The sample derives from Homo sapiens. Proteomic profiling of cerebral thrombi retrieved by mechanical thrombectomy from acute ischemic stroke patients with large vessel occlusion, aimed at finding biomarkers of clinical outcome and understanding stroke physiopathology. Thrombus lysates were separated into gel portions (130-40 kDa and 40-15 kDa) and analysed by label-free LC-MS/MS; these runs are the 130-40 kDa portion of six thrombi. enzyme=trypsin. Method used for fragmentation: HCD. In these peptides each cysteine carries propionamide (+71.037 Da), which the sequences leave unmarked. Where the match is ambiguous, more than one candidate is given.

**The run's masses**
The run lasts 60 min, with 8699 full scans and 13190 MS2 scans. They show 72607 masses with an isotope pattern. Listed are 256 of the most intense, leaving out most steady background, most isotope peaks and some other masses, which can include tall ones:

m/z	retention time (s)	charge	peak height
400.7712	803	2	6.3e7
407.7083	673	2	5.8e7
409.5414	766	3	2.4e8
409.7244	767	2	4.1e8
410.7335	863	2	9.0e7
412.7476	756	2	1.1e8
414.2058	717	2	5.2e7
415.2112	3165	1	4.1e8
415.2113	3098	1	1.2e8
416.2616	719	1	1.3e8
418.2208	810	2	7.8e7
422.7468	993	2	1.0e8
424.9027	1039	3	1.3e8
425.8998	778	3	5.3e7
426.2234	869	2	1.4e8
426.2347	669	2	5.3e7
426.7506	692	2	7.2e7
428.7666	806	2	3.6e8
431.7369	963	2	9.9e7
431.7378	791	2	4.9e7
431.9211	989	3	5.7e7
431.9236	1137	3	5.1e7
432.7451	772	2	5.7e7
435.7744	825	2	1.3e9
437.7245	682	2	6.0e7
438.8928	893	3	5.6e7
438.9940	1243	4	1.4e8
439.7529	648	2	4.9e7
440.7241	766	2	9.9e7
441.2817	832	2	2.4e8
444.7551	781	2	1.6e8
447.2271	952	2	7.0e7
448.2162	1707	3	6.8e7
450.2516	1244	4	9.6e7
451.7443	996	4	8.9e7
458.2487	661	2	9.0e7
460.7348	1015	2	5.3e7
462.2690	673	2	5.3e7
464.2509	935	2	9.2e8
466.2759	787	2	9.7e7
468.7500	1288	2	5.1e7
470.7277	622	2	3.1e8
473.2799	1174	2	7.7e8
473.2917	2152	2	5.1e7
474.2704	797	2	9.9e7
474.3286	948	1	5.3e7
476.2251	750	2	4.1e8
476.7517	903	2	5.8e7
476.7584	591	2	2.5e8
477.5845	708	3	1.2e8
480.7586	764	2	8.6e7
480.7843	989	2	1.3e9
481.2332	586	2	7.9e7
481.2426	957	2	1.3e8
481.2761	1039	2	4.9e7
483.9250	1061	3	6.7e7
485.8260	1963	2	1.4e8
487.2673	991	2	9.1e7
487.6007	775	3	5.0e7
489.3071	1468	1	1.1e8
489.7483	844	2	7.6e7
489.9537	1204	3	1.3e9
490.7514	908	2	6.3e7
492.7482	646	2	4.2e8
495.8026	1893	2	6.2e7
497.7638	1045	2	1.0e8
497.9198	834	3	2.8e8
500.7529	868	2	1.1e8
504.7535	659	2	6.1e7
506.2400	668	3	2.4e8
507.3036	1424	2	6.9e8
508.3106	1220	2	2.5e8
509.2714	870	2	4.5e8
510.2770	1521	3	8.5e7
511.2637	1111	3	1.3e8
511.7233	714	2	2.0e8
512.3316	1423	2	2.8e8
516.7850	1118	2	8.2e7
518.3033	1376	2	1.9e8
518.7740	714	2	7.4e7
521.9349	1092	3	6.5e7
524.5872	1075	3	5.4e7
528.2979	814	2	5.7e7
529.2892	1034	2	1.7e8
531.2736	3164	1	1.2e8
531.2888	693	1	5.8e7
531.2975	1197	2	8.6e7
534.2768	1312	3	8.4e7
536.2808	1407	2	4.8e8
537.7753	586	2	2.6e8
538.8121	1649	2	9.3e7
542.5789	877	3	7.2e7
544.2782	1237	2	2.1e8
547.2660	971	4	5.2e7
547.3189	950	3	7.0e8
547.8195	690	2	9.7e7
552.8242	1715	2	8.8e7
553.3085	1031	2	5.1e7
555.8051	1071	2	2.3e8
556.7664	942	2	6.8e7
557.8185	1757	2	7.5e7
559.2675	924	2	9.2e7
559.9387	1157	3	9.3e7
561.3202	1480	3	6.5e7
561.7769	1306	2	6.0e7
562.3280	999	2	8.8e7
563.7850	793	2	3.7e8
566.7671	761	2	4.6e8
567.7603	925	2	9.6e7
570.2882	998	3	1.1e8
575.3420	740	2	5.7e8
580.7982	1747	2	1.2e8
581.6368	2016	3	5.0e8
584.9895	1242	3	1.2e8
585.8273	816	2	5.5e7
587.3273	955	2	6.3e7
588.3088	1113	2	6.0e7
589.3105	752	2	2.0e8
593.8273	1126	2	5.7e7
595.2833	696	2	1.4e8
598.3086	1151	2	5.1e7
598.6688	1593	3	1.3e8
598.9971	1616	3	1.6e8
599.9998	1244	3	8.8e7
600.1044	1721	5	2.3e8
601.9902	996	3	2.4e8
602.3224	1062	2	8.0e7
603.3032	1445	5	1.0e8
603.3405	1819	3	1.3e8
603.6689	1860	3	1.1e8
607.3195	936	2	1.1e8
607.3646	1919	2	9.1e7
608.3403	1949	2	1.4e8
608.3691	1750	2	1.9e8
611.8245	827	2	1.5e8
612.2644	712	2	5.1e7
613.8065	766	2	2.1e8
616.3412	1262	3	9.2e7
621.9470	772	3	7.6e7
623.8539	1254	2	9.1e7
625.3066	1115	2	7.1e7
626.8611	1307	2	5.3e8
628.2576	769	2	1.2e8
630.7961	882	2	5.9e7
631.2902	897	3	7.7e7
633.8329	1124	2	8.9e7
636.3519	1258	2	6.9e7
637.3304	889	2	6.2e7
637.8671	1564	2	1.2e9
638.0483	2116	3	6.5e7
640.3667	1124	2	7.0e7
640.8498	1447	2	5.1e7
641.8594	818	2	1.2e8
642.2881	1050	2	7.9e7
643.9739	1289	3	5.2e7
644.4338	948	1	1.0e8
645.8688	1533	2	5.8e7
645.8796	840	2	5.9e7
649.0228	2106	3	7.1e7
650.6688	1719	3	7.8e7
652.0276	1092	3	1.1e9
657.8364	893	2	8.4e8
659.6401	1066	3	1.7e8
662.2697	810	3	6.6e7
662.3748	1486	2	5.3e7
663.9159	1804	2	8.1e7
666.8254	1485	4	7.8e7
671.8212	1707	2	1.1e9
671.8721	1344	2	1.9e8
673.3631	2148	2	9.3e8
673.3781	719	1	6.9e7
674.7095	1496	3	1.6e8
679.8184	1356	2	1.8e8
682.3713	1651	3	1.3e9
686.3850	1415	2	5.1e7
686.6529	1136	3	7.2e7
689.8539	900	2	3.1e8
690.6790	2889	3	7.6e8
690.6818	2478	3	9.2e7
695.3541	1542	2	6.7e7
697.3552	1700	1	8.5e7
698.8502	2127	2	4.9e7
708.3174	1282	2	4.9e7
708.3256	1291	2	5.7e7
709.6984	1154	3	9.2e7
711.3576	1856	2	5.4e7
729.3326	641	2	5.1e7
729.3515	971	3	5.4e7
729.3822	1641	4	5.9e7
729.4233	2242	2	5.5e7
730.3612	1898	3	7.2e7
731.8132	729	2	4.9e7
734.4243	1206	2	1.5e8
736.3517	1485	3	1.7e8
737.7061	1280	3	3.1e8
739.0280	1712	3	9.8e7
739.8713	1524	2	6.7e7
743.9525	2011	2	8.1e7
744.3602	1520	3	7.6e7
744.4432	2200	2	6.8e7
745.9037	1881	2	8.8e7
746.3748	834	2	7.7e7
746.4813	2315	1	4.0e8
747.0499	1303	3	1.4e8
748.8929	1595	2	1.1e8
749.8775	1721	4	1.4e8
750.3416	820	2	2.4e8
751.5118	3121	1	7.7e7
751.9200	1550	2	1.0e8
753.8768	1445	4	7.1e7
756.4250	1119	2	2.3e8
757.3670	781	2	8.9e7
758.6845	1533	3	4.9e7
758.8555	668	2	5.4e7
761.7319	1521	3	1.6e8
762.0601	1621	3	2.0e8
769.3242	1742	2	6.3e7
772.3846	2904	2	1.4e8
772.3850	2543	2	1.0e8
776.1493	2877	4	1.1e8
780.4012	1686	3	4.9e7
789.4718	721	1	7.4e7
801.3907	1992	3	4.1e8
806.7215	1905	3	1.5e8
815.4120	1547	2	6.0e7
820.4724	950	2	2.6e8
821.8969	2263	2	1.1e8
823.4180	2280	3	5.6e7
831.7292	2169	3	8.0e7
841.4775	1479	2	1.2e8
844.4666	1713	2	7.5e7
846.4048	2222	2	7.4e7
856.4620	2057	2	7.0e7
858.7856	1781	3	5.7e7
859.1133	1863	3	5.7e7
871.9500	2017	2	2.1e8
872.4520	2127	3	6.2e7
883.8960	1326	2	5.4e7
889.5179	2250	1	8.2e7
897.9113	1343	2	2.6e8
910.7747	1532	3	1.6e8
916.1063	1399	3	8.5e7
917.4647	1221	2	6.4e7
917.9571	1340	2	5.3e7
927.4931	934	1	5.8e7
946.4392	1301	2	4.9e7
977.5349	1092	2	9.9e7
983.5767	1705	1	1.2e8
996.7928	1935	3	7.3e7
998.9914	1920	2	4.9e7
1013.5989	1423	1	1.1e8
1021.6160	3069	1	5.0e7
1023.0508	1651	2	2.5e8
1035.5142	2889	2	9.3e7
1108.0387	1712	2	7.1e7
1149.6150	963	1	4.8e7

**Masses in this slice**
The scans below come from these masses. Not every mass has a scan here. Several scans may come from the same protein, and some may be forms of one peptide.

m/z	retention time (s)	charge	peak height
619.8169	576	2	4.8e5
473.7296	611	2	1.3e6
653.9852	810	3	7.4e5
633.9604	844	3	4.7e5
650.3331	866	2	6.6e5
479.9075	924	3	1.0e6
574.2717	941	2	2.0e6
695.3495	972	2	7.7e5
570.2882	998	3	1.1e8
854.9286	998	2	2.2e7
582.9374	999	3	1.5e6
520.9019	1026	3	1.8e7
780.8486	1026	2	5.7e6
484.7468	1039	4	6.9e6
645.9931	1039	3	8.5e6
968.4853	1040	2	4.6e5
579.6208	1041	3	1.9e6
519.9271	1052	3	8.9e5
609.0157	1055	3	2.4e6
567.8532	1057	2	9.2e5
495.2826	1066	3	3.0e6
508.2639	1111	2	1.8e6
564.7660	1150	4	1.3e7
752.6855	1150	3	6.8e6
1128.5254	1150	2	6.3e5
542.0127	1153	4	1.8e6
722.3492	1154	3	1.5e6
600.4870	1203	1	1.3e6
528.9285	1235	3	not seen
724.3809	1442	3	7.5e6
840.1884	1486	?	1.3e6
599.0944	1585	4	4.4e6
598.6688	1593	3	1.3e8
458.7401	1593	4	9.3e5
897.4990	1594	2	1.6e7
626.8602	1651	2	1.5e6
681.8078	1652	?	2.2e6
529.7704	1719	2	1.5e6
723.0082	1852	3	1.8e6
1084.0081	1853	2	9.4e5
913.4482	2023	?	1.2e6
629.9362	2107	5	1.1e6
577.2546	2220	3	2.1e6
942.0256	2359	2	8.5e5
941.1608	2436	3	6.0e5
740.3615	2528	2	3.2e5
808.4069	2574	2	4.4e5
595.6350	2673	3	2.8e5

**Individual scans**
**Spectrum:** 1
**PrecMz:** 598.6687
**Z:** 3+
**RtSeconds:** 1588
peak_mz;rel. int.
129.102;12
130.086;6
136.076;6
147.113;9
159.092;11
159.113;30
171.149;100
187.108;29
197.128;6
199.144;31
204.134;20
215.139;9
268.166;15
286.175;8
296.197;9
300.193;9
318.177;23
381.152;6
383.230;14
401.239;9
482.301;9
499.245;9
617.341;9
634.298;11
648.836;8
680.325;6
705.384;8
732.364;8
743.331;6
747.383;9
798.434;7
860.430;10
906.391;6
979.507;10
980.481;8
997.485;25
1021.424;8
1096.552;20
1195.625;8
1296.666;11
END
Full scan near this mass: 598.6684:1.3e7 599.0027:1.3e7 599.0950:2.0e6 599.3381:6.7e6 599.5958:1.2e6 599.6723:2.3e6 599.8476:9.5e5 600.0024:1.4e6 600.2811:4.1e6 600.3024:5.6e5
Possible identities:
#1 VVSVLTVVHQDWLNGK (99%)
From: Immunoglobulin heavy constant gamma 2 (IGHG2, P01859)
Annotated peaks:
* 129.102 = y1-H2O
* 130.086 = y1-NH3
* 147.113 = y1
* 159.092 = Imm-W
* 171.149 = a2
* 187.108 = y2-NH3
* 197.128 = internal LT-H2O
* 199.144 = b2
* 204.134 = y2
* 215.139 = internal LT
* 268.166 = b3-H2O
* 286.175 = b3
* 300.193 = internal SVL
* 318.177 = y3
* 381.152 = internal HQD
* 401.239 = internal SVLT
* 499.245 = y8++
* 617.341 = y5
* 648.836 = y11++
* 705.384 = y12++
* 732.364 = y6
* 798.434 = y14++
* 860.430 = y7
* 997.485 = y8
* 1096.552 = y9
* 1195.625 = y10
* 1296.666 = y11

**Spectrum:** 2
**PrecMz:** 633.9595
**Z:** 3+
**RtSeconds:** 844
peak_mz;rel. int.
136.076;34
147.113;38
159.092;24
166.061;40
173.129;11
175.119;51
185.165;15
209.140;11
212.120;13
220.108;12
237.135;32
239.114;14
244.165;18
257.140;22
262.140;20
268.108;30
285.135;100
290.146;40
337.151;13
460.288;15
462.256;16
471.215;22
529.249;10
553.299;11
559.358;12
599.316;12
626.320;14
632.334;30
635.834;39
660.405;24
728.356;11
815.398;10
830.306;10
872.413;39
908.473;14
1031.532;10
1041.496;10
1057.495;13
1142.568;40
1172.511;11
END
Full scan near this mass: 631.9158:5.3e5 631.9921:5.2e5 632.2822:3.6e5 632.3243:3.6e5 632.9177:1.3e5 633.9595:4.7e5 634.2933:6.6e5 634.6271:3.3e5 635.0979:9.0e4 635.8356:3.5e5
Possible identities:
#1 FHWGSLDGQGSEHTVDK (99%)
From: Carbonic anhydrase 2 (CA2, P00918)
Annotated peaks:
* 147.113 = y1
* 159.092 = Imm-W
* 257.140 = a2
* 262.140 = y2
* 285.135 = b2
* 462.256 = y4
* 471.215 = b3
* 529.249 = y10++
* 599.316 = y5
* 728.356 = b6
* 815.398 = y7
* 872.413 = y8
* 1057.495 = y10
* 1172.511 = b11

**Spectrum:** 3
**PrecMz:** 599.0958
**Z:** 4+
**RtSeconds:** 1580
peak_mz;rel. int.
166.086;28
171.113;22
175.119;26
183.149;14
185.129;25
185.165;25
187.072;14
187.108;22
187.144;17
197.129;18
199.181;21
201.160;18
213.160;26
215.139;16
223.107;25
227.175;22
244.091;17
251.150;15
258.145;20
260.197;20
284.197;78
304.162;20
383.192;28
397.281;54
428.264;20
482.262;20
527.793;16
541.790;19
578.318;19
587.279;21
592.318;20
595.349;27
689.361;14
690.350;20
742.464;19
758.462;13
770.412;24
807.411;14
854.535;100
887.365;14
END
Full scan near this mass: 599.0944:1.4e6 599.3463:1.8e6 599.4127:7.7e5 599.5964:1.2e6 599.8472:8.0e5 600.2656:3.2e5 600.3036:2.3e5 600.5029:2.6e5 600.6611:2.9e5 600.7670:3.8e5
Possible identities:
#1 SGLTPLHLVAQEGHVPVADVLIK (60%)
From: Ankyrin-1 (ANK1, P16157), if the peptide is right
Annotated peaks:
* 187.144 = y3++
* 258.145 = b3
* 260.197 = y2
* 770.412 = b15++
* 854.535 = y8

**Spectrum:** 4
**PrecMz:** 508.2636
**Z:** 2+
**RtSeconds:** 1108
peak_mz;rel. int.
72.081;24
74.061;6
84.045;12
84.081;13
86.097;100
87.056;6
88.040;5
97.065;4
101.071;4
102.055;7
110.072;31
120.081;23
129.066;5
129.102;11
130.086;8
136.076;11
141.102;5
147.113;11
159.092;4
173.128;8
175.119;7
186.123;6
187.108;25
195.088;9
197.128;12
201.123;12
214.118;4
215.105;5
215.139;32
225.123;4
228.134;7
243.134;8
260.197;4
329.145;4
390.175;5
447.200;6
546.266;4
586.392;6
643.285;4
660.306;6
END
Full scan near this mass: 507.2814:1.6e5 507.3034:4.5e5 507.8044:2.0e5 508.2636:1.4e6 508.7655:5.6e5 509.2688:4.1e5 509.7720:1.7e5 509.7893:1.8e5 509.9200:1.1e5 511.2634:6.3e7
Possible identities:
#1 EIINVGHSF (90%)
From: Carbonic anhydrase 1 (CA1, P00915)
Annotated peaks:
* 72.081 = Imm-V
* 84.045 = Imm-E-H2O
* 86.097 = Imm-L/I
* 87.056 = Imm-N
* 102.055 = a1
* 110.072 = Imm-H
* 120.081 = Imm-F
* 186.123 = internal NV-CO
* 195.088 = internal GH
* 214.118 = internal NV
* 215.139 = a2
* 225.123 = b2-H2O
* 228.134 = internal IN
* 243.134 = b2
* 390.175 = y3
* 447.200 = y4
* 546.266 = y5
* 643.285 = y6-NH3
* 660.306 = y6

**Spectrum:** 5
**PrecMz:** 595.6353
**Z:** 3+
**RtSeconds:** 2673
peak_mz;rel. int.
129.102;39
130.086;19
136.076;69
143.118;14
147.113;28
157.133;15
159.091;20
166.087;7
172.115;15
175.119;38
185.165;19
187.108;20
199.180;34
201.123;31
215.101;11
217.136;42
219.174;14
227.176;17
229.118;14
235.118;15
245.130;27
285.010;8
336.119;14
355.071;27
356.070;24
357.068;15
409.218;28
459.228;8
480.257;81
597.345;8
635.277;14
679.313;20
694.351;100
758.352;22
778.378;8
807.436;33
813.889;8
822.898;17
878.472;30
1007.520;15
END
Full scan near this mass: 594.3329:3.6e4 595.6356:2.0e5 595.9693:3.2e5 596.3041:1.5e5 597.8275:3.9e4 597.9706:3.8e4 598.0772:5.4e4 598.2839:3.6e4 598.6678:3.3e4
Possible identities:
#1 MLVDYGVEALVDAFSR (99%)
From: Prostaglandin G/H synthase 1 (PTGS1, P23219)
Annotated peaks:
* 136.076 = Imm-Y
* 175.119 = y1
* 187.108 = internal VD-CO
* 201.123 = internal VE-CO
* 215.101 = internal VD
* 217.136 = a2
* 229.118 = internal VE
* 245.130 = b2
* 336.119 = internal DYG
* 409.218 = y3
* 459.228 = b4
* 480.257 = y4
* 679.313 = b6
* 694.351 = y6
* 778.378 = b7
* 807.436 = y7
* 878.472 = y8
* 1007.520 = y9

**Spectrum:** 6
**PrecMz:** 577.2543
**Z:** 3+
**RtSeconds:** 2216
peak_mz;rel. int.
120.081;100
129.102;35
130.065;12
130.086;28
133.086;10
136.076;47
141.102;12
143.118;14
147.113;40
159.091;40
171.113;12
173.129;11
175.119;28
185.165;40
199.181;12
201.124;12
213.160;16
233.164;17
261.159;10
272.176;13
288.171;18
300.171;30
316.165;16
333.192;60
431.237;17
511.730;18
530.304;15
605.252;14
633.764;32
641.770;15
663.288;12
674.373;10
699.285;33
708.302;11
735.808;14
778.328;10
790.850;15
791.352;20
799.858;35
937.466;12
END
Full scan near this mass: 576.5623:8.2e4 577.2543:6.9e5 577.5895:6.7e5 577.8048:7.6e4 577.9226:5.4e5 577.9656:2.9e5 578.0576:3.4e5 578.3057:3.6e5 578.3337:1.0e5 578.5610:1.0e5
Possible identities:
#1 MGPTELLIEMEDWK, carrying a calcium ion in place of two protons (+37.947 Da) at an undetermined site (40%)
From: Fibrinogen beta chain (FGB, P02675), if the peptide is right
Annotated peaks:
* 129.102 = y1-H2O
* 130.086 = y1-NH3
* 147.113 = y1
* 159.091 = Imm-W
* 316.165 = y2-NH3
* 333.192 = y2
* 663.288 = y10-H2O++
* 708.302 = y5
* 790.850 = y13-H2O++
* 791.352 = y13-NH3++
* 799.858 = y13++

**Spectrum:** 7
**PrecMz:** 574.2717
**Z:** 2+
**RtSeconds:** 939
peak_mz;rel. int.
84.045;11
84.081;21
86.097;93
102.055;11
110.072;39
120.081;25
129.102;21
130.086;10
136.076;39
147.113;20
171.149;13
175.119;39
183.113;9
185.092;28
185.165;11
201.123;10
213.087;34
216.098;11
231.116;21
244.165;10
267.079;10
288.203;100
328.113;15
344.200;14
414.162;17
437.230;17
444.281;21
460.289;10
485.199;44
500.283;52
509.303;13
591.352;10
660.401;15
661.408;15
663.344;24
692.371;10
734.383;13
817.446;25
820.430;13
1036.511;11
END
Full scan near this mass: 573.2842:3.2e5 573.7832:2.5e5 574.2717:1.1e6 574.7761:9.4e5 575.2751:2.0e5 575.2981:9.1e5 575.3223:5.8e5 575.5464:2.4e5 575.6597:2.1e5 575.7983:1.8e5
Possible identities:
#1 (-17.03)-QSTNAYPDLR (99%)
From: Vitamin K-dependent protein S (PROS1, P07225)
Annotated peaks:
* 84.045 = a1
* 86.097 = Imm-L/I
* 136.076 = Imm-Y
* 175.119 = y1
* 185.092 = internal PD-CO
* 213.087 = internal PD
* 216.098 = internal TN
* 288.203 = y2
* 414.162 = b4
* 485.199 = b5
* 500.283 = y4
* 663.344 = y5
* 734.383 = y6
* 1036.511 = y9

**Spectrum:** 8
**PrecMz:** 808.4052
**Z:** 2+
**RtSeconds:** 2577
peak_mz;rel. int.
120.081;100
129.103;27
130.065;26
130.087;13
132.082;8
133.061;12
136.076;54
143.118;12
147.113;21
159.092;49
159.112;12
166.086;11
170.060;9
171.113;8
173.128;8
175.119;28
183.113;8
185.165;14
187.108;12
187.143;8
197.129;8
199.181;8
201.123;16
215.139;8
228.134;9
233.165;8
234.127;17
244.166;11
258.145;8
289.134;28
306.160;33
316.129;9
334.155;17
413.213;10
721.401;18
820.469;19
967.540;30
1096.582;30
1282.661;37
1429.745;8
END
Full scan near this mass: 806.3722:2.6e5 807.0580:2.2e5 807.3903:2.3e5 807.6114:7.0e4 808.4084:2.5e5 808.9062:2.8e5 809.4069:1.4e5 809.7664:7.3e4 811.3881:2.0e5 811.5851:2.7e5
Possible identities:
#1 WFWEFVNATFIR (99%)
From: Prostaglandin G/H synthase 1 (PTGS1, P23219)
Annotated peaks:
* 120.081 = Imm-F
* 159.092 = Imm-W
* 175.119 = y1
* 306.160 = a2
* 316.129 = internal WE
* 334.155 = b2
* 721.401 = y6
* 820.469 = y7
* 967.540 = y8
* 1096.582 = y9
* 1282.661 = y10

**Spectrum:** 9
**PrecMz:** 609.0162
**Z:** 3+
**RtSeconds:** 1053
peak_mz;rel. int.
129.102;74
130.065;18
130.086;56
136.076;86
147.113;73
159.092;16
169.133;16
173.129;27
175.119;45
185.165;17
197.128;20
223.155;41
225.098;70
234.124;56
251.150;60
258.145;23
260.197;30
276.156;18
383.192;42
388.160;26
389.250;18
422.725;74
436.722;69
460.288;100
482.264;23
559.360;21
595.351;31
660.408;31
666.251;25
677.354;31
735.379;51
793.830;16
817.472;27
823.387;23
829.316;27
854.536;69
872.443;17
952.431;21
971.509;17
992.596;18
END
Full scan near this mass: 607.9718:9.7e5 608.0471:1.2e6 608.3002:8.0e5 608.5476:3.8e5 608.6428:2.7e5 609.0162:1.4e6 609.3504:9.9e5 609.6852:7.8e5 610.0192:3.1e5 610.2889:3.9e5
Possible identities:
#1 HLVAQEGHVPVADVLIK (90%)
From: Ankyrin-1 (ANK1, P16157)
Annotated peaks:
* 129.102 = y1-H2O
* 130.086 = y1-NH3
* 147.113 = y1
* 223.155 = a2
* 251.150 = b2
* 260.197 = y2
* 383.192 = internal PVAD
* 436.722 = b8++
* 482.264 = internal PVADV
* 677.354 = b13++
* 735.379 = b7
* 854.536 = y8
* 872.443 = b8
* 971.509 = b9

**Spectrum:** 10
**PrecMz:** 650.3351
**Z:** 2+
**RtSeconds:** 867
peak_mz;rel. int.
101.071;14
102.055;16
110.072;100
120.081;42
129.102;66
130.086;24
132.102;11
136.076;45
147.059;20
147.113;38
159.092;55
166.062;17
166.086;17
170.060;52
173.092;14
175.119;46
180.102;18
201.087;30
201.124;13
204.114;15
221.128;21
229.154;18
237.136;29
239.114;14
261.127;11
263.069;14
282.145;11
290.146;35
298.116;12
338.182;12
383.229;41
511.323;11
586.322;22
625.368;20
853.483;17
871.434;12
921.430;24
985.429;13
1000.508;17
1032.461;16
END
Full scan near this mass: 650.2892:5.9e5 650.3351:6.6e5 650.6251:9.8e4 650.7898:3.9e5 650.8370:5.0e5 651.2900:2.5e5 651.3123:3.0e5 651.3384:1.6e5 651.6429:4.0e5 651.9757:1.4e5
Possible identities:
#1 EAVM(+15.99)DINKPGPL (99%)
From: Vitamin K-dependent protein S (PROS1, P07225)
Annotated peaks:
* 102.055 = a1
* 132.102 = y1
* 173.092 = a2
* 201.087 = b2
* 229.154 = y2
* 282.145 = b3-H2O
* 383.229 = y4
* 511.323 = y5
* 625.368 = y6
* 853.483 = y8
* 1000.508 = y9

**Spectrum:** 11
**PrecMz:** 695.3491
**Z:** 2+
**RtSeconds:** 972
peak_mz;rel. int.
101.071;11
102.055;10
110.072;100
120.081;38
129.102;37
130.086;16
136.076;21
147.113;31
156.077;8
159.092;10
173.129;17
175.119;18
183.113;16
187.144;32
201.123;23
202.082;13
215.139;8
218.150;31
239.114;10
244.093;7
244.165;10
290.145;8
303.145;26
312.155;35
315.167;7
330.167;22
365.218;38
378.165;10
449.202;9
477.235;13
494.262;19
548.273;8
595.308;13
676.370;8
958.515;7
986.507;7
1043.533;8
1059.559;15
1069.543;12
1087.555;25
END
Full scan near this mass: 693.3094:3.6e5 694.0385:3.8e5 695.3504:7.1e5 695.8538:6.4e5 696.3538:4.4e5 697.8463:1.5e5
Possible identities:
#1 NSLRPSPSFTHF (65%)
From: Prostaglandin G/H synthase 1 (PTGS1, P23219), if the peptide is right
Annotated peaks:
* 110.072 = Imm-H
* 120.081 = Imm-F
* 202.082 = b2
* 303.145 = y2
* 315.167 = b3
* 958.515 = a9
* 986.507 = b9
* 1059.559 = a10
* 1069.543 = b10-H2O
* 1087.555 = b10

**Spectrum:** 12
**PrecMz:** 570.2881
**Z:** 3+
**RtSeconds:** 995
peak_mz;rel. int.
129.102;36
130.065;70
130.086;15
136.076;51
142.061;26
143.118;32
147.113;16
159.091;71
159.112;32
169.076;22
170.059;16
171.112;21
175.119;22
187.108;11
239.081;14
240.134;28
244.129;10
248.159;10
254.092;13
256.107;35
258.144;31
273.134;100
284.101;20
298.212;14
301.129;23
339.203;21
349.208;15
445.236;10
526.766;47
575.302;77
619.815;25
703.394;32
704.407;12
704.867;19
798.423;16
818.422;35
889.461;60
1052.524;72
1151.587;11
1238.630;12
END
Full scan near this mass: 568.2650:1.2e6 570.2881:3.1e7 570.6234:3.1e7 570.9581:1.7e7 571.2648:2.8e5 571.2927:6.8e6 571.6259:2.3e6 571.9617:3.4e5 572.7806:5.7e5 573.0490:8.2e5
Possible identities:
#1 NWGLSVYADKPETTK (99%)
From: Alpha-1-acid glycoprotein 1 (ORM1, P02763)
Annotated peaks:
* 129.102 = y1-H2O
* 130.086 = y1-NH3
* 136.076 = Imm-Y
* 143.118 = internal GL-CO
* 147.113 = y1
* 159.091 = Imm-W
* 159.112 = internal SV-CO
* 171.112 = internal GL
* 187.108 = internal SV
* 240.134 = internal GLS-H2O
* 244.129 = internal DK
* 248.159 = y2
* 258.144 = internal GLS
* 273.134 = a2
* 284.101 = b2-NH3
* 301.129 = b2
* 349.208 = y3
* 445.236 = y8++
* 526.766 = y9++
* 575.302 = y5
* 619.815 = y11++
* 703.394 = y6
* 704.867 = y13++
* 818.422 = y7
* 889.461 = y8
* 1052.524 = y9
* 1151.587 = y10
* 1238.630 = y11

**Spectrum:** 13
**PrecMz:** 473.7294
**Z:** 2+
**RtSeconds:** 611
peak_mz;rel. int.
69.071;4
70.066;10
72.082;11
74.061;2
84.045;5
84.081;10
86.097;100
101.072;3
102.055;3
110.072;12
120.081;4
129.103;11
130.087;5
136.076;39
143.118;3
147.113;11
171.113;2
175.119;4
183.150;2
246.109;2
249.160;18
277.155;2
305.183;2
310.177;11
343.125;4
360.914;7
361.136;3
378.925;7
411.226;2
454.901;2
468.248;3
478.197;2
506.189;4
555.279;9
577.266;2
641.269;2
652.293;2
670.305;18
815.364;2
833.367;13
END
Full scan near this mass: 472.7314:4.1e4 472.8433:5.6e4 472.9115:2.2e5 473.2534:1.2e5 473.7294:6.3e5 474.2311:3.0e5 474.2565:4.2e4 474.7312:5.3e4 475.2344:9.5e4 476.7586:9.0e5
Possible identities:
#1 IYDSGTYK (99%)
From: Platelet endothelial cell adhesion molecule (PECAM1, P16284)
Annotated peaks:
* 74.061 = Imm-T
* 84.081 = Imm-K-NH3
* 86.097 = Imm-L/I
* 129.103 = y1-H2O
* 130.087 = y1-NH3
* 136.076 = Imm-Y
* 147.113 = y1
* 246.109 = internal SGT
* 249.160 = a2
* 277.155 = b2
* 310.177 = y2
* 361.136 = internal DSGT
* 411.226 = y3
* 468.248 = y4
* 555.279 = y5
* 652.293 = y6-H2O
* 670.305 = y6
* 815.364 = y7-H2O
* 833.367 = y7

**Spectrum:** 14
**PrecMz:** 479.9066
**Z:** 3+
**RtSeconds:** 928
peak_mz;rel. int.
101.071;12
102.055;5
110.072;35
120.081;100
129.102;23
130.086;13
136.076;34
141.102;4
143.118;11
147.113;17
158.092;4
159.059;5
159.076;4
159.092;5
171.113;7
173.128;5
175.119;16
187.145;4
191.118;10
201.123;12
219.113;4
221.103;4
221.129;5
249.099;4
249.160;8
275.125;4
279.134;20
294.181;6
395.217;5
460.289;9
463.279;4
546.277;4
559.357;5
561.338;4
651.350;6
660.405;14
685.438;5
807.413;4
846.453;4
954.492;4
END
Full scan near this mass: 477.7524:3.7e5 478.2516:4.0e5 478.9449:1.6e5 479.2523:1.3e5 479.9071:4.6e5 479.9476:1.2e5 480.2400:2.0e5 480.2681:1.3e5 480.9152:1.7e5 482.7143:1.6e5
Possible identities:
#1 FAQHFTHQFFK (99%)
From: Prostaglandin G/H synthase 1 (PTGS1, P23219) (or a close relative)
Annotated peaks:
* 101.071 = Imm-Q
* 110.072 = Imm-H
* 120.081 = Imm-F
* 129.102 = y1-H2O
* 130.086 = y1-NH3
* 147.113 = y1
* 191.118 = a2
* 219.113 = b2
* 221.129 = y3++
* 294.181 = y2
* 546.277 = y8++
* 807.413 = y6
* 954.492 = y7

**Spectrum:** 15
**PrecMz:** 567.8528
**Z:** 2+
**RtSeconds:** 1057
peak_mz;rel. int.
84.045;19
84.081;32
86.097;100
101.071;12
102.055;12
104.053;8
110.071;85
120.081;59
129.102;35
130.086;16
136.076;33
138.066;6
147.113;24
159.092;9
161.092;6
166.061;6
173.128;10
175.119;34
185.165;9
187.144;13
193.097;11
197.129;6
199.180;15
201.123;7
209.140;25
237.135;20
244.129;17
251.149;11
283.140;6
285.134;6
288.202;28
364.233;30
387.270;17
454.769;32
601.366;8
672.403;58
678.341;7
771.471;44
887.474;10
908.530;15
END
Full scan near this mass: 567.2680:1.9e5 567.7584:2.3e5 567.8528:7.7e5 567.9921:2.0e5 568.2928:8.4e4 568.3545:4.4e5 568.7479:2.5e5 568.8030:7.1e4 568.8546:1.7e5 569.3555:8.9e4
Possible identities:
#1 ILHVAVDVIR (99%)
From: Prostaglandin G/H synthase 1 (PTGS1, P23219)
Annotated peaks:
* 86.097 = Imm-L/I
* 110.071 = Imm-H
* 175.119 = y1
* 199.180 = a2
* 209.140 = internal HV-CO
* 237.135 = internal HV
* 251.149 = internal LH
* 288.202 = y2
* 364.233 = b3
* 387.270 = y3
* 454.769 = y8++
* 601.366 = y5
* 672.403 = y6
* 771.471 = y7
* 908.530 = y8

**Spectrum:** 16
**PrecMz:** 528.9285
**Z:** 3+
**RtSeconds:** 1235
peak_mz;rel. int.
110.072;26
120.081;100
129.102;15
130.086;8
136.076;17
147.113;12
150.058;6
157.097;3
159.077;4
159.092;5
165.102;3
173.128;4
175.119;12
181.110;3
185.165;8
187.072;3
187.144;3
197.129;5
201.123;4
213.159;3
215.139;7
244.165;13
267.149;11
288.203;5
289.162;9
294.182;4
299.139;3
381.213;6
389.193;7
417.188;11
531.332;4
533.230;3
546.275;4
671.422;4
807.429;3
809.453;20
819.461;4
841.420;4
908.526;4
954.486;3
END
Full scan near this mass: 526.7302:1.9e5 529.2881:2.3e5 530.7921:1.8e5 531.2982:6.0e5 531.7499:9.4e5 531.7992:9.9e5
Relative to scan 14, the neutral mass is about 147.07 Da heavier. Shared peaks include that scan's y1, y2, y6, y7 and y8++.
Possible identities:
#1 FFAQHFTHQFFK (80%)
From: Prostaglandin G/H synthase 1 (PTGS1, P23219) (or a close relative), if the peptide is right
Annotated peaks:
* 110.072 = Imm-H
* 120.081 = Imm-F
* 129.102 = y1-H2O
* 130.086 = y1-NH3
* 147.113 = y1
* 267.149 = a2
* 294.182 = y2
* 546.275 = y8++
* 807.429 = y6
* 954.486 = y7

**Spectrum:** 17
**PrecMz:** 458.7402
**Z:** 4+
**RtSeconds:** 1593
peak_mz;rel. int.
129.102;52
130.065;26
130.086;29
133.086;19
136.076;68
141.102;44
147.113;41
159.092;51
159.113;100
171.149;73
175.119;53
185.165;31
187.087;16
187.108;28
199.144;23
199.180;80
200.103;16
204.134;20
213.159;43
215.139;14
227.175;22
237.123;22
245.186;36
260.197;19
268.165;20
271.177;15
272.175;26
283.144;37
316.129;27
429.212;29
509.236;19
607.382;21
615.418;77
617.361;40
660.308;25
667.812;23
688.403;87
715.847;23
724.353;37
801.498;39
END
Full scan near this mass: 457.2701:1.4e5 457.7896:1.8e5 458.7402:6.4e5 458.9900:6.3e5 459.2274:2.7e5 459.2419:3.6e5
Possible identities:
#1 VVSVLTVVHQDWLNGK with a calcium ion in place of two protons (+37.947 Da) (unlocalised) (40%)
From: Immunoglobulin heavy constant gamma 2 (IGHG2, P01859), if the peptide is right
Annotated peaks:
* 129.102 = y1-H2O
* 130.086 = y1-NH3
* 147.113 = y1
* 159.092 = Imm-W
* 171.149 = a2
* 187.108 = y2-NH3
* 199.144 = b2
* 204.134 = y2
* 268.165 = b3-H2O
* 667.812 = y11++
* 715.847 = y12-NH3++
* 724.353 = y12++

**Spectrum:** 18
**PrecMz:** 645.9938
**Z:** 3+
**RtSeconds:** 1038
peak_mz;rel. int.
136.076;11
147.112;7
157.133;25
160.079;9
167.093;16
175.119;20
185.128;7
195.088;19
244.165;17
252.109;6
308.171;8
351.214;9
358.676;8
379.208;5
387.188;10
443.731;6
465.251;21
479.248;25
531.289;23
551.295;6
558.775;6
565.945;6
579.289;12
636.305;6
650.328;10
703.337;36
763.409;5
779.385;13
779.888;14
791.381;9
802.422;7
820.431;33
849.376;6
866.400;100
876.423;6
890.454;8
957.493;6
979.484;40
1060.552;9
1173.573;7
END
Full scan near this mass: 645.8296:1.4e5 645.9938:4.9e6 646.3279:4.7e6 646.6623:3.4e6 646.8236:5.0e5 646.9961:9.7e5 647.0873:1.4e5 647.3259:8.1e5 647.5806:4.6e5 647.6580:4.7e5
Possible identities:
#1 ALGHGVDLGHIYGDNLER (99%)
From: Prostaglandin G/H synthase 1 (PTGS1, P23219)
Annotated peaks:
* 136.076 = Imm-Y
* 157.133 = a2
* 167.093 = internal GH-CO
* 175.119 = y1
* 185.128 = b2
* 195.088 = internal GH
* 252.109 = internal GHG
* 308.171 = internal LGH
* 351.214 = a4
* 379.208 = b4
* 479.248 = b10++
* 531.289 = y4
* 558.775 = y9++
* 650.328 = b7
* 703.337 = y6
* 763.409 = b8
* 779.385 = y14++
* 779.888 = y14++ iso1
* 802.422 = b9-H2O
* 820.431 = b9
* 849.376 = y7-NH3
* 866.400 = y7
* 876.423 = y16++
* 957.493 = b10
* 979.484 = y8
* 1173.573 = y10

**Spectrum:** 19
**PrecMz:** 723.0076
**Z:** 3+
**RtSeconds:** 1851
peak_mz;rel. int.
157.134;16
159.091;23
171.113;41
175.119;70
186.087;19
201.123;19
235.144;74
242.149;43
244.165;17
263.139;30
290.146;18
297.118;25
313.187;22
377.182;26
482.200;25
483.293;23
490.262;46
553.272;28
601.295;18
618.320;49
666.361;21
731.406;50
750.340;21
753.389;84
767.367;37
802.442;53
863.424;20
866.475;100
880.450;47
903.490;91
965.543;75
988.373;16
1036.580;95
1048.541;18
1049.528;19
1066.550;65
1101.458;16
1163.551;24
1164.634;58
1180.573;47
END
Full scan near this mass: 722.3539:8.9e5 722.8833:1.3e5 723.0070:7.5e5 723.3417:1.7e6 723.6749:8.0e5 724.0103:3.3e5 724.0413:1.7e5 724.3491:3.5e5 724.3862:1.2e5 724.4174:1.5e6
Possible identities:
#1 EGQNANMENLYTALQSIDR (99%)
From: Ankyrin-1 (ANK1, P16157)
Annotated peaks:
* 175.119 = y1
* 290.146 = y2
* 297.118 = b3-H2O
* 313.187 = internal ALQ
* 482.200 = b5-H2O
* 490.262 = y4
* 601.295 = y5-NH3
* 618.320 = y5
* 731.406 = y6
* 802.442 = y7
* 903.490 = y8
* 988.373 = b9
* 1048.541 = y9-H2O
* 1049.528 = y9-NH3
* 1066.550 = y9
* 1101.458 = b10

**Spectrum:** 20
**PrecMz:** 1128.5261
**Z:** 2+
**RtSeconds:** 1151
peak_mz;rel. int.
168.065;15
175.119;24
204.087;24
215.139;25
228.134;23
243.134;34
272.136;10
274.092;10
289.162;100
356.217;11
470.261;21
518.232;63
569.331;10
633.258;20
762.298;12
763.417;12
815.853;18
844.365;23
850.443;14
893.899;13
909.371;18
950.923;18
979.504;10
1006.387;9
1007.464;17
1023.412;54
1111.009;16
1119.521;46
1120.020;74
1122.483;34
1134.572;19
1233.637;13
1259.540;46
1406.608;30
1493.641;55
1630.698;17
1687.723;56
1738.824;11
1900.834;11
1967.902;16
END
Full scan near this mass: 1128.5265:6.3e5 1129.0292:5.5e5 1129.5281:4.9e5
Against scan 4, this peptide measures about 1240.52 Da heavier. Recurring here: that scan's b2. Shifted by that mass: that scan's y3 to 1630.698 (y13 here), y4 to 1687.723 (y14 here), y6 to 1900.834 (y16 here).
Possible identities:
#1 EIINVGHSFHVNFEDNDNR (99%)
From: Carbonic anhydrase 1 (CA1, P00915)
Annotated peaks:
* 175.119 = y1
* 215.139 = a2
* 228.134 = internal IN
* 243.134 = b2
* 272.136 = y2-NH3
* 289.162 = y2
* 356.217 = b3
* 470.261 = b4
* 518.232 = y4
* 569.331 = b5
* 633.258 = y5
* 762.298 = y6
* 763.417 = b7
* 815.853 = y13++
* 844.365 = y14++
* 850.443 = b8
* 893.899 = y15++
* 909.371 = y7
* 950.923 = y16++
* 979.504 = b9-H2O
* 1006.387 = y8-NH3
* 1007.464 = y17++
* 1023.412 = y8
* 1119.521 = precursor-H2O++
* 1120.020 = precursor-NH3++
* 1122.483 = y9
* 1134.572 = b10
* 1233.637 = b11
* 1259.540 = y10
* 1406.608 = y11
* 1493.641 = y12
* 1630.698 = y13
* 1687.723 = y14
* 1738.824 = b15
* 1900.834 = y16
* 1967.902 = b17

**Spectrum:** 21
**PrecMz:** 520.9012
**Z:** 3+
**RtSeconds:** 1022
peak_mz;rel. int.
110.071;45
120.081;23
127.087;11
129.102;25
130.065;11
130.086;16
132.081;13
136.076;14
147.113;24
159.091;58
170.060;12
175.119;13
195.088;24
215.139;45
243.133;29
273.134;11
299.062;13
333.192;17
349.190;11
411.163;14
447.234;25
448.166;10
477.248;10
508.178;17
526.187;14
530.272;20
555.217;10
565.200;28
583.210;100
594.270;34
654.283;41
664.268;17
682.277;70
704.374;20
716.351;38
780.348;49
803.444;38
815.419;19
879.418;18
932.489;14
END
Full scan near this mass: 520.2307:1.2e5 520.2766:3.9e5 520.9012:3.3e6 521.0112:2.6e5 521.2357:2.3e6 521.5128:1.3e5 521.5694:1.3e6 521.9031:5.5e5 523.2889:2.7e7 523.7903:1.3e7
Possible identities:
#1 HGTDDGVVWM(+15.99)NWK (99%)
From: Fibrinogen beta chain (FGB, P02675)
Annotated peaks:
* 110.071 = Imm-H
* 129.102 = y1-H2O
* 130.086 = y1-NH3
* 147.113 = y1
* 159.091 = Imm-W
* 195.088 = b2
* 333.192 = y2
* 411.163 = b4
* 447.234 = y3
* 448.166 = internal WM(+15.99)N
* 508.178 = b5-H2O
* 526.187 = b5
* 530.272 = y4-CH4SO
* 555.217 = a6
* 565.200 = b6-H2O
* 583.210 = b6
* 594.270 = y4
* 654.283 = a7
* 664.268 = b7-H2O
* 682.277 = b7
* 716.351 = y5-CH4SO
* 780.348 = y5
* 815.419 = y6-CH4SO
* 879.418 = y6

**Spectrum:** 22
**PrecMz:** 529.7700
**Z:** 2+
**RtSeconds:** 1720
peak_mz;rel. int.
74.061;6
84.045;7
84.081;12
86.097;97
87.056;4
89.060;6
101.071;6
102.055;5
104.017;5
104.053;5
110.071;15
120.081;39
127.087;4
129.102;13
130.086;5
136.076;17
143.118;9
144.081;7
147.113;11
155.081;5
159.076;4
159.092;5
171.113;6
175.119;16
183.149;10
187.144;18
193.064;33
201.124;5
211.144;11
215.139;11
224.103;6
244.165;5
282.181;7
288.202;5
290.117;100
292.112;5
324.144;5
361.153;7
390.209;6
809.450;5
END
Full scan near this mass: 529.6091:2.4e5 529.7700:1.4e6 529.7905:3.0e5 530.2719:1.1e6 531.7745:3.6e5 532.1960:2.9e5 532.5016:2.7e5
Possible identities:
#1 GPSVFPLAPC (55%)
From: Immunoglobulin heavy constant gamma 2 (IGHG2, P01859) (or a close relative), if the peptide is right
Annotated peaks:
* 86.097 = Imm-L/I
* 120.081 = Imm-F
* 127.087 = a2
* 155.081 = b2
* 183.149 = internal PL-CO
* 193.064 = y1
* 211.144 = internal PL
* 224.103 = b3-H2O
* 282.181 = internal PLA
* 290.117 = y2
* 361.153 = y3

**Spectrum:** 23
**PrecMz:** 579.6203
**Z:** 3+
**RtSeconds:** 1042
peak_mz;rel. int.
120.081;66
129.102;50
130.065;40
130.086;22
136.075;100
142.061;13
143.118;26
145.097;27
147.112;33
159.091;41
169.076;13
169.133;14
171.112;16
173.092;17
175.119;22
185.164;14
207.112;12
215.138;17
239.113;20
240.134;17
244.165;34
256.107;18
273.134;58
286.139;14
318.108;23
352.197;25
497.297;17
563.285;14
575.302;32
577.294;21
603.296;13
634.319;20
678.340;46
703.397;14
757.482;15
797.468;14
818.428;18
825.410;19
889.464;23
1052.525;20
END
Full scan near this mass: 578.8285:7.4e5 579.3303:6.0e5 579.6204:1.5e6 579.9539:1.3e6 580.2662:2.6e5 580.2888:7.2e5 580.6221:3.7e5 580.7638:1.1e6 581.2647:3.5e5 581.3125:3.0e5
Possible identities:
#1 (+27.99)-NWGLSVYADKPETTK (25%)
#2 NWGLS(+27.99)VYADKPETTK (10%)
Localization is not certain.
From: Alpha-1-acid glycoprotein 1 (ORM1, P02763), if the peptide is right
Annotated peaks for the first candidate:
* 129.102 = y1-H2O
* 130.086 = y1-NH3
* 136.075 = Imm-Y
* 147.112 = y1
* 159.091 = Imm-W
* 575.302 = y5
* 703.397 = y6
* 818.428 = y7
* 889.464 = y8
* 1052.525 = y9

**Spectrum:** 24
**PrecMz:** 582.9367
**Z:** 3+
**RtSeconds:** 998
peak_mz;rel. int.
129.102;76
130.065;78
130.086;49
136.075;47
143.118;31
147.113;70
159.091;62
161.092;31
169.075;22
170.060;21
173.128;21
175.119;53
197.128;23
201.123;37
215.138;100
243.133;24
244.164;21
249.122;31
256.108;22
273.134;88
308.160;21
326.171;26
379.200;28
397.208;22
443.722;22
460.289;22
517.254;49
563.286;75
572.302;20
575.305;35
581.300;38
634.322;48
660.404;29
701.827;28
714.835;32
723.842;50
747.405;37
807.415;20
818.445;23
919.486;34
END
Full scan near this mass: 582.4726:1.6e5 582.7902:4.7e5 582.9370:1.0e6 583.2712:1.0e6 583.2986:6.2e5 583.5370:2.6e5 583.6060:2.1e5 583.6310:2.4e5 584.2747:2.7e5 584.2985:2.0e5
Possible identities:
#1 NWGLSVYADKPETTK, carrying a calcium ion in place of two protons (+37.947 Da) at an undetermined site (40%)
From: Alpha-1-acid glycoprotein 1 (ORM1, P02763), if the peptide is right
Annotated peaks:
* 129.102 = y1-H2O
* 130.086 = y1-NH3
* 136.075 = Imm-Y
* 147.113 = y1
* 159.091 = Imm-W
* 273.134 = a2
* 575.305 = y5
* 714.835 = y13-H2O++
* 723.842 = y13++

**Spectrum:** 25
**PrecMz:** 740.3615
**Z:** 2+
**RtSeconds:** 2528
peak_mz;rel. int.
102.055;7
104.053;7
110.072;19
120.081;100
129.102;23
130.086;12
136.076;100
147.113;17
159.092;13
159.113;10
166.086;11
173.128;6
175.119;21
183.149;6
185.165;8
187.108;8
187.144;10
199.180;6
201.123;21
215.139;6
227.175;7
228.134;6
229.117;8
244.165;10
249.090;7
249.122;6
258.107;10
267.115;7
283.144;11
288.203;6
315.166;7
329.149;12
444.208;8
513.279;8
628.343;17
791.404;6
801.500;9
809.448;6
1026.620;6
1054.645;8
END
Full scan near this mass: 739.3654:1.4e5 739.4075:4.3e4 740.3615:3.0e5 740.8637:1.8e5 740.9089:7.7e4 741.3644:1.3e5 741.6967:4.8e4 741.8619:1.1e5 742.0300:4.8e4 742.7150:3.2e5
Possible identities:
#1 SVQEIQATFFYF (75%)
From: Alpha-1-acid glycoprotein 1 (ORM1, P02763) (or a close relative), if the peptide is right
Annotated peaks:
* 102.055 = Imm-E
* 120.081 = Imm-F
* 136.076 = Imm-Y
* 159.113 = a2
* 166.086 = y1
* 187.108 = b2
* 228.134 = internal VQ
* 249.122 = internal TF
* 258.107 = internal QE
* 315.166 = b3
* 329.149 = y2
* 444.208 = b4

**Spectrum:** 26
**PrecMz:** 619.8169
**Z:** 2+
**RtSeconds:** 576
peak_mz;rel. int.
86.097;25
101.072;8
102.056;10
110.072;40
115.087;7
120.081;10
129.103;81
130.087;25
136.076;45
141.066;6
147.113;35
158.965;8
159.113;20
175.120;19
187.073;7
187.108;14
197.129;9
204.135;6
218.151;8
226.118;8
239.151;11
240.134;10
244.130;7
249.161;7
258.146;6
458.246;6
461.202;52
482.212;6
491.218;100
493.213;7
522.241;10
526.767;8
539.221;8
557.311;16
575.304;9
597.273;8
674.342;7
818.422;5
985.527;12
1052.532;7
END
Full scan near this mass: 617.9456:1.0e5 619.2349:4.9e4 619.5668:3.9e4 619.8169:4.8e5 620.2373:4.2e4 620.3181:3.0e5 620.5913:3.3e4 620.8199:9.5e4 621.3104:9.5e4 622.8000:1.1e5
Relative to scan 12, this peptide measures about 470.22 Da lighter. Recurring here: scan 12's y1, y5, y7, y9 and y9++.
Possible identities:
#1 SVYADKPETTK (70%)
From: Alpha-1-acid glycoprotein 1 (ORM1, P02763), if the peptide is right
Annotated peaks:
* 102.056 = Imm-E
* 129.103 = y1-H2O
* 130.087 = y1-NH3
* 136.076 = Imm-Y
* 147.113 = y1
* 159.113 = a2
* 187.108 = b2
* 526.767 = y9++
* 575.304 = y5
* 818.422 = y7
* 1052.532 = y9

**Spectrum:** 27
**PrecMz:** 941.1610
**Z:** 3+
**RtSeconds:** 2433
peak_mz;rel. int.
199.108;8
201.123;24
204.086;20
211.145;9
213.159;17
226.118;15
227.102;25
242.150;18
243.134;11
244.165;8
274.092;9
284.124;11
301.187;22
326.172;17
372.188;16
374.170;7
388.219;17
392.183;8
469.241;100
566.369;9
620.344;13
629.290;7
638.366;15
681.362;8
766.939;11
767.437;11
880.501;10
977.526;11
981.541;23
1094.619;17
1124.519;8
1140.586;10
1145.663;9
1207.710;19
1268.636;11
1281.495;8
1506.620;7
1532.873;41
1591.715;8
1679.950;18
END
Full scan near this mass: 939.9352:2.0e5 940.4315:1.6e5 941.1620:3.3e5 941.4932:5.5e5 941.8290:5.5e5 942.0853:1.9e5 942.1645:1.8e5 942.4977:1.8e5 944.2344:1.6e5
Possible identities:
#1 SLSGTFGTEYVFPEVLLTEIHLSPGK (90%)
From: Pantetheine hydrolase VNN2 (VNN2, O95498)
Annotated peaks:
* 199.108 = internal PE-CO
* 201.123 = b2
* 213.159 = internal VL
* 227.102 = internal PE
* 242.150 = y5-H2O++
* 243.134 = internal EI
* 301.187 = y3
* 326.172 = internal PEV
* 374.170 = internal FPE
* 388.219 = y4
* 392.183 = internal EYV
* 620.344 = y6-H2O
* 638.366 = y6
* 766.939 = y14++
* 767.437 = y14++ iso1
* 880.501 = y8
* 981.541 = y9
* 1094.619 = y10
* 1124.519 = b11-H2O
* 1207.710 = y11
* 1532.873 = y14
* 1679.950 = y15

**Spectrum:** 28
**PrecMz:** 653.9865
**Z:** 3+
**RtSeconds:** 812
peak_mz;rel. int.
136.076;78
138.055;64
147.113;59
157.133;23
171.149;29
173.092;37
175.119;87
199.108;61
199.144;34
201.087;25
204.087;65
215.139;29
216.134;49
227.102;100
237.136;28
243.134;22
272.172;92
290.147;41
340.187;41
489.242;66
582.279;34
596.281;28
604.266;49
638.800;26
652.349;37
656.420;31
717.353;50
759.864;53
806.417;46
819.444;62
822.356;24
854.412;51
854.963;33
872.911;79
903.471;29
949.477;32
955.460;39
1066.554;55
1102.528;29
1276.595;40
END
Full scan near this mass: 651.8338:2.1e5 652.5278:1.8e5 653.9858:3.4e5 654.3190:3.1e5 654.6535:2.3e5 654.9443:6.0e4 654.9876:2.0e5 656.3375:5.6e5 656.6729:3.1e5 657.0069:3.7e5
Possible identities:
#1 SKPELESSFTHLDQGER (99%)
From: Platelet endothelial cell adhesion molecule (PECAM1, P16284)
Annotated peaks:
* 175.119 = y1
* 199.108 = b2-NH3
* 216.134 = b2
* 340.187 = internal PEL
* 489.242 = y4
* 582.279 = y15+++
* 604.266 = y5
* 638.800 = y11++
* 717.353 = y6
* 759.864 = y13++
* 854.412 = y7
* 872.911 = y15++
* 955.460 = y8
* 1102.528 = y9
* 1276.595 = y11

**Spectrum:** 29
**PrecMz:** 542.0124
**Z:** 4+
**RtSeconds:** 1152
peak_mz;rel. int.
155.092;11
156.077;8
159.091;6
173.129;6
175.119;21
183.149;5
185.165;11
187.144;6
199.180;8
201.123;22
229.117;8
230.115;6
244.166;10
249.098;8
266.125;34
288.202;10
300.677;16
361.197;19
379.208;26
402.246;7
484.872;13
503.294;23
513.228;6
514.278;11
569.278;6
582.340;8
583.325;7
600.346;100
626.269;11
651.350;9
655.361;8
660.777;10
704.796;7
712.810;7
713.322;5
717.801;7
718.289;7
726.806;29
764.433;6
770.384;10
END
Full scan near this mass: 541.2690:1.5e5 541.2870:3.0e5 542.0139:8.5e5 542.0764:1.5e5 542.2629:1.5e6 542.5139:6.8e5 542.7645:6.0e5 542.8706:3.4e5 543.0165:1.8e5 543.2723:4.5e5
Possible identities:
#1 HQLYIDETVNSNIPTNLR with a calcium ion in place of two protons (+37.947 Da); the site is not settled (90%)
From: Fibrinogen beta chain (FGB, P02675)
Annotated peaks:
* 173.129 = internal TV-CO
* 175.119 = y1
* 201.123 = internal TV
* 229.117 = internal ID
* 249.098 = b2-NH3
* 266.125 = b2
* 288.202 = y2
* 300.677 = y5++
* 361.197 = b3-H2O
* 379.208 = b3
* 402.246 = y3
* 503.294 = y4
* 582.340 = y5-H2O
* 583.325 = y5-NH3
* 600.346 = y5
* 626.269 = b10++
* 655.361 = b5
* 660.777 = b11-H2O++
* 717.801 = b12-H2O++
* 718.289 = b12-NH3++
* 726.806 = b12++
* 770.384 = b6

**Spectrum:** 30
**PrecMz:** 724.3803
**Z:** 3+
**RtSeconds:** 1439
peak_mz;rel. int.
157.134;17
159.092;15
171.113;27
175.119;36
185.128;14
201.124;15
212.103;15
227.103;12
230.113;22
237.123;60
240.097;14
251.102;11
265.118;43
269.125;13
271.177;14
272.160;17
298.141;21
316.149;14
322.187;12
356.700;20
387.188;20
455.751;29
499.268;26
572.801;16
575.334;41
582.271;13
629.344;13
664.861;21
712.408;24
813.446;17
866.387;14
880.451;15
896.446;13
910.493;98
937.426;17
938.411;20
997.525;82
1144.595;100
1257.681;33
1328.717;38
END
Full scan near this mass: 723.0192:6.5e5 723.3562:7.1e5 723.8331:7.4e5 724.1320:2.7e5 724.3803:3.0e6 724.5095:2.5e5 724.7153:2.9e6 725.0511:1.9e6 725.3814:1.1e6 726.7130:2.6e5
Possible identities:
#1 IGTQQDSIAIFSPTHGMVIR (99%)
From: CD226 antigen (CD226, Q15762)
Annotated peaks:
* 157.134 = internal IA-CO
* 171.113 = b2
* 175.119 = y1
* 185.128 = internal IA
* 201.124 = internal SI
* 212.103 = internal TQ-H2O
* 230.113 = internal TQ
* 271.177 = y2-NH3
* 272.160 = b3
* 298.141 = internal DSI-H2O
* 316.149 = internal DSI
* 356.700 = y6++
* 387.188 = internal DSIA
* 455.751 = y8++
* 499.268 = y9++
* 572.801 = y10++
* 575.334 = y5
* 629.344 = y11++
* 664.861 = y12++
* 813.446 = y7
* 896.446 = b9-H2O
* 910.493 = y8
* 997.525 = y9
* 1144.595 = y10
* 1257.681 = y11
* 1328.717 = y12

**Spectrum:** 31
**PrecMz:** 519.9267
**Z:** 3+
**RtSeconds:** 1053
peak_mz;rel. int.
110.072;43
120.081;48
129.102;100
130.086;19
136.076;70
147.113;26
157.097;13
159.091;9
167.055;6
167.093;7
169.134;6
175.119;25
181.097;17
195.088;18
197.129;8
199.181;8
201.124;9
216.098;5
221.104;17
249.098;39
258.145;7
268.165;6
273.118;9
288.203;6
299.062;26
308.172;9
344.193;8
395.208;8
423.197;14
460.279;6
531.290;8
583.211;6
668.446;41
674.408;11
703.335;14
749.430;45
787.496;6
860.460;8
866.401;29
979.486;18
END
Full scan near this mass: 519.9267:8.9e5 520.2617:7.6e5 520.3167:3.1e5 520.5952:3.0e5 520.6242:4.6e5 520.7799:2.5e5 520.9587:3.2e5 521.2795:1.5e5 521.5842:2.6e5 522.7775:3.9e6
Relative to scan 18, this peptide measures about 378.20 Da lighter. Recurring here: scan 18's y1, y4, y6, y7 and y8.
Possible identities:
#1 GVDLGHIYGDNLER (90%)
From: Prostaglandin G/H synthase 1 (PTGS1, P23219)
Annotated peaks:
* 110.072 = Imm-H
* 129.102 = a2
* 136.076 = Imm-Y
* 157.097 = b2
* 167.093 = internal GH-CO
* 175.119 = y1
* 195.088 = internal GH
* 308.172 = internal LGH
* 423.197 = internal DLGH
* 531.290 = y4
* 703.335 = y6
* 866.401 = y7
* 979.486 = y8

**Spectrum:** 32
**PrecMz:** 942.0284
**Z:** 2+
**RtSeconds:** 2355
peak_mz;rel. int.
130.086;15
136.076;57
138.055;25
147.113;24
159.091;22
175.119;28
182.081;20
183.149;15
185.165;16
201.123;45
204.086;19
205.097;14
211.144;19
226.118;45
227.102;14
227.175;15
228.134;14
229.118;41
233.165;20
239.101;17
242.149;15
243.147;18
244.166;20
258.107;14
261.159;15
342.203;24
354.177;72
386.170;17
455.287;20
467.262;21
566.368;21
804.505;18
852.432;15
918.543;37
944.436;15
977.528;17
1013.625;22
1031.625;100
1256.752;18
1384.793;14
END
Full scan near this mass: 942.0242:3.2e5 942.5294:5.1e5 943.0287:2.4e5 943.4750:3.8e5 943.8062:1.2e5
Possible identities:
#1 EVLLLVHNLPQQLFGY (99%)
From: Cell adhesion molecule CEACAM1 (CEACAM1, P13688)
Annotated peaks:
* 136.076 = Imm-Y
* 182.081 = y1
* 183.149 = internal LP-CO
* 201.123 = a2
* 205.097 = internal FG
* 211.144 = internal LP
* 226.118 = internal PQ
* 227.175 = internal LL
* 228.134 = internal NL
* 229.118 = b2
* 233.165 = internal LF-CO
* 239.101 = y2
* 242.149 = internal QL
* 261.159 = internal LF
* 342.203 = b3
* 354.177 = internal PQQ
* 386.170 = y3
* 455.287 = b4
* 467.262 = internal LPQQ
* 804.505 = b7
* 852.432 = y7
* 918.543 = b8
* 1013.625 = b9-H2O
* 1031.625 = b9
* 1256.752 = b11
* 1384.793 = b12

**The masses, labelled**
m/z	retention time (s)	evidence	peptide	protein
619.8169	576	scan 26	SVYADKPETTK (uncertain)	ORM1, if the peptide is right
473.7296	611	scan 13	IYDSGTYK	PECAM1
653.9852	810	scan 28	SKPELESSFTHLDQGER	PECAM1
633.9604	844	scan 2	FHWGSLDGQGSEHTVDK	CA2
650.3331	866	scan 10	EAVM(+15.99)DINKPGPL	PROS1
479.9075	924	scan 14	FAQHFTHQFFK	PTGS1 (or a close relative)
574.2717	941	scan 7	(-17.03)-QSTNAYPDLR	PROS1
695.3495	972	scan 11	NSLRPSPSFTHF (uncertain)	PTGS1, if the peptide is right
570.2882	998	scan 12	NWGLSVYADKPETTK	ORM1
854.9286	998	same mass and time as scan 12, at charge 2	NWGLSVYADKPETTK	ORM1
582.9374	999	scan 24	NWGLSVYADKPETTK, carrying a calcium ion in place of two protons (+37.947 Da) at an undetermined site (only a guess)	ORM1, if the peptide is right
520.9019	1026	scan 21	HGTDDGVVWM(+15.99)NWK	FGB
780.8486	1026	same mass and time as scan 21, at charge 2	HGTDDGVVWM(+15.99)NWK	FGB
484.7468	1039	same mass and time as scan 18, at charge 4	ALGHGVDLGHIYGDNLER	PTGS1
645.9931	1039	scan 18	ALGHGVDLGHIYGDNLER	PTGS1
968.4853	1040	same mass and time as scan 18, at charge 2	ALGHGVDLGHIYGDNLER	PTGS1
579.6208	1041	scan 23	(+27.99)-NWGLSVYADKPETTK (only a guess)	ORM1, if the peptide is right
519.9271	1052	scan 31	GVDLGHIYGDNLER	PTGS1
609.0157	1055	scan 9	HLVAQEGHVPVADVLIK	ANK1
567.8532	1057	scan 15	ILHVAVDVIR	PTGS1
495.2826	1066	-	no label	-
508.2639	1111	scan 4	EIINVGHSF	CA1
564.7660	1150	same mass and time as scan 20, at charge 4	EIINVGHSFHVNFEDNDNR	CA1
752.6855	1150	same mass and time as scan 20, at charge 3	EIINVGHSFHVNFEDNDNR	CA1
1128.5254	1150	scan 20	EIINVGHSFHVNFEDNDNR	CA1
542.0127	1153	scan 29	HQLYIDETVNSNIPTNLR, carrying a calcium ion in place of two protons (+37.947 Da) at an undetermined site	FGB
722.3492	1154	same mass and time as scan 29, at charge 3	HQLYIDETVNSNIPTNLR with a calcium ion in place of two protons (+37.947 Da) (unlocalised)	FGB
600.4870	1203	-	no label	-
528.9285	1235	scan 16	FFAQHFTHQFFK (uncertain)	PTGS1 (or a close relative), if the peptide is right
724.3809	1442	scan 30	IGTQQDSIAIFSPTHGMVIR	CD226
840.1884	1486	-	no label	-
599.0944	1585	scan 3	SGLTPLHLVAQEGHVPVADVLIK (uncertain)	ANK1, if the peptide is right
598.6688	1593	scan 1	VVSVLTVVHQDWLNGK	IGHG2
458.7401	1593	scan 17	VVSVLTVVHQDWLNGK with a calcium ion in place of two protons (+37.947 Da) (unlocalised) (only a guess)	IGHG2, if the peptide is right
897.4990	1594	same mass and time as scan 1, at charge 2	VVSVLTVVHQDWLNGK	IGHG2
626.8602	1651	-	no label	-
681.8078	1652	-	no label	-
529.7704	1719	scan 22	GPSVFPLAPC (uncertain)	IGHG2 (or a close relative), if the peptide is right
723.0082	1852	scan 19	EGQNANMENLYTALQSIDR	ANK1
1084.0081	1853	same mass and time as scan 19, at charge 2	EGQNANMENLYTALQSIDR	ANK1
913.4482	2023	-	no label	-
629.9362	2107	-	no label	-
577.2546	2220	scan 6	MGPTELLIEMEDWK plus a calcium ion in place of two protons (+37.947 Da), site not determined (only a guess)	FGB, if the peptide is right
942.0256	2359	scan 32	EVLLLVHNLPQQLFGY	CEACAM1
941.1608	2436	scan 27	SLSGTFGTEYVFPEVLLTEIHLSPGK	VNN2
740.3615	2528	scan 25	SVQEIQATFFYF (uncertain)	ORM1 (or a close relative), if the peptide is right
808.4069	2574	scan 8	WFWEFVNATFIR	PTGS1
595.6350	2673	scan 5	MLVDYGVEALVDAFSR	PTGS1

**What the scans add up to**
- Scans 4 and 20: 2 peptides of Carbonic anhydrase 1 (CA1, P00915). These scans cover residues 59-77 of its 261 residues.
- Scans 5, 8, 14, 15, 18 and 31: 6 peptides of Prostaglandin G/H synthase 1 (PTGS1, P23219). These scans cover residues 97-108, 200-210, 222-239, 412-427 and 443-452 of its 599 residues. 1 of the peptides could also come from a close relative. Scans 11 and 16 may belong here too.
- Scans 7 and 10: 2 peptides of Vitamin K-dependent protein S (PROS1, P07225). These scans cover residues 102-111 and 402-413 of its 676 residues.
- Scans 9 and 19: 2 peptides of Ankyrin-1 (ANK1, P16157). These scans cover residues 673-689 and 1458-1476 of its 1881 residues. Scan 3 may belong here too.
- Scans 13 and 28: 2 peptides of Platelet endothelial cell adhesion molecule (PECAM1, P16284). These scans cover residues 101-108 and 326-342 of its 738 residues.
- Scans 21 and 29: 2 peptides of Fibrinogen beta chain (FGB, P02675). These scans cover residues 179-196 and 459-471 of its 491 residues. Scan 6 may belong here too.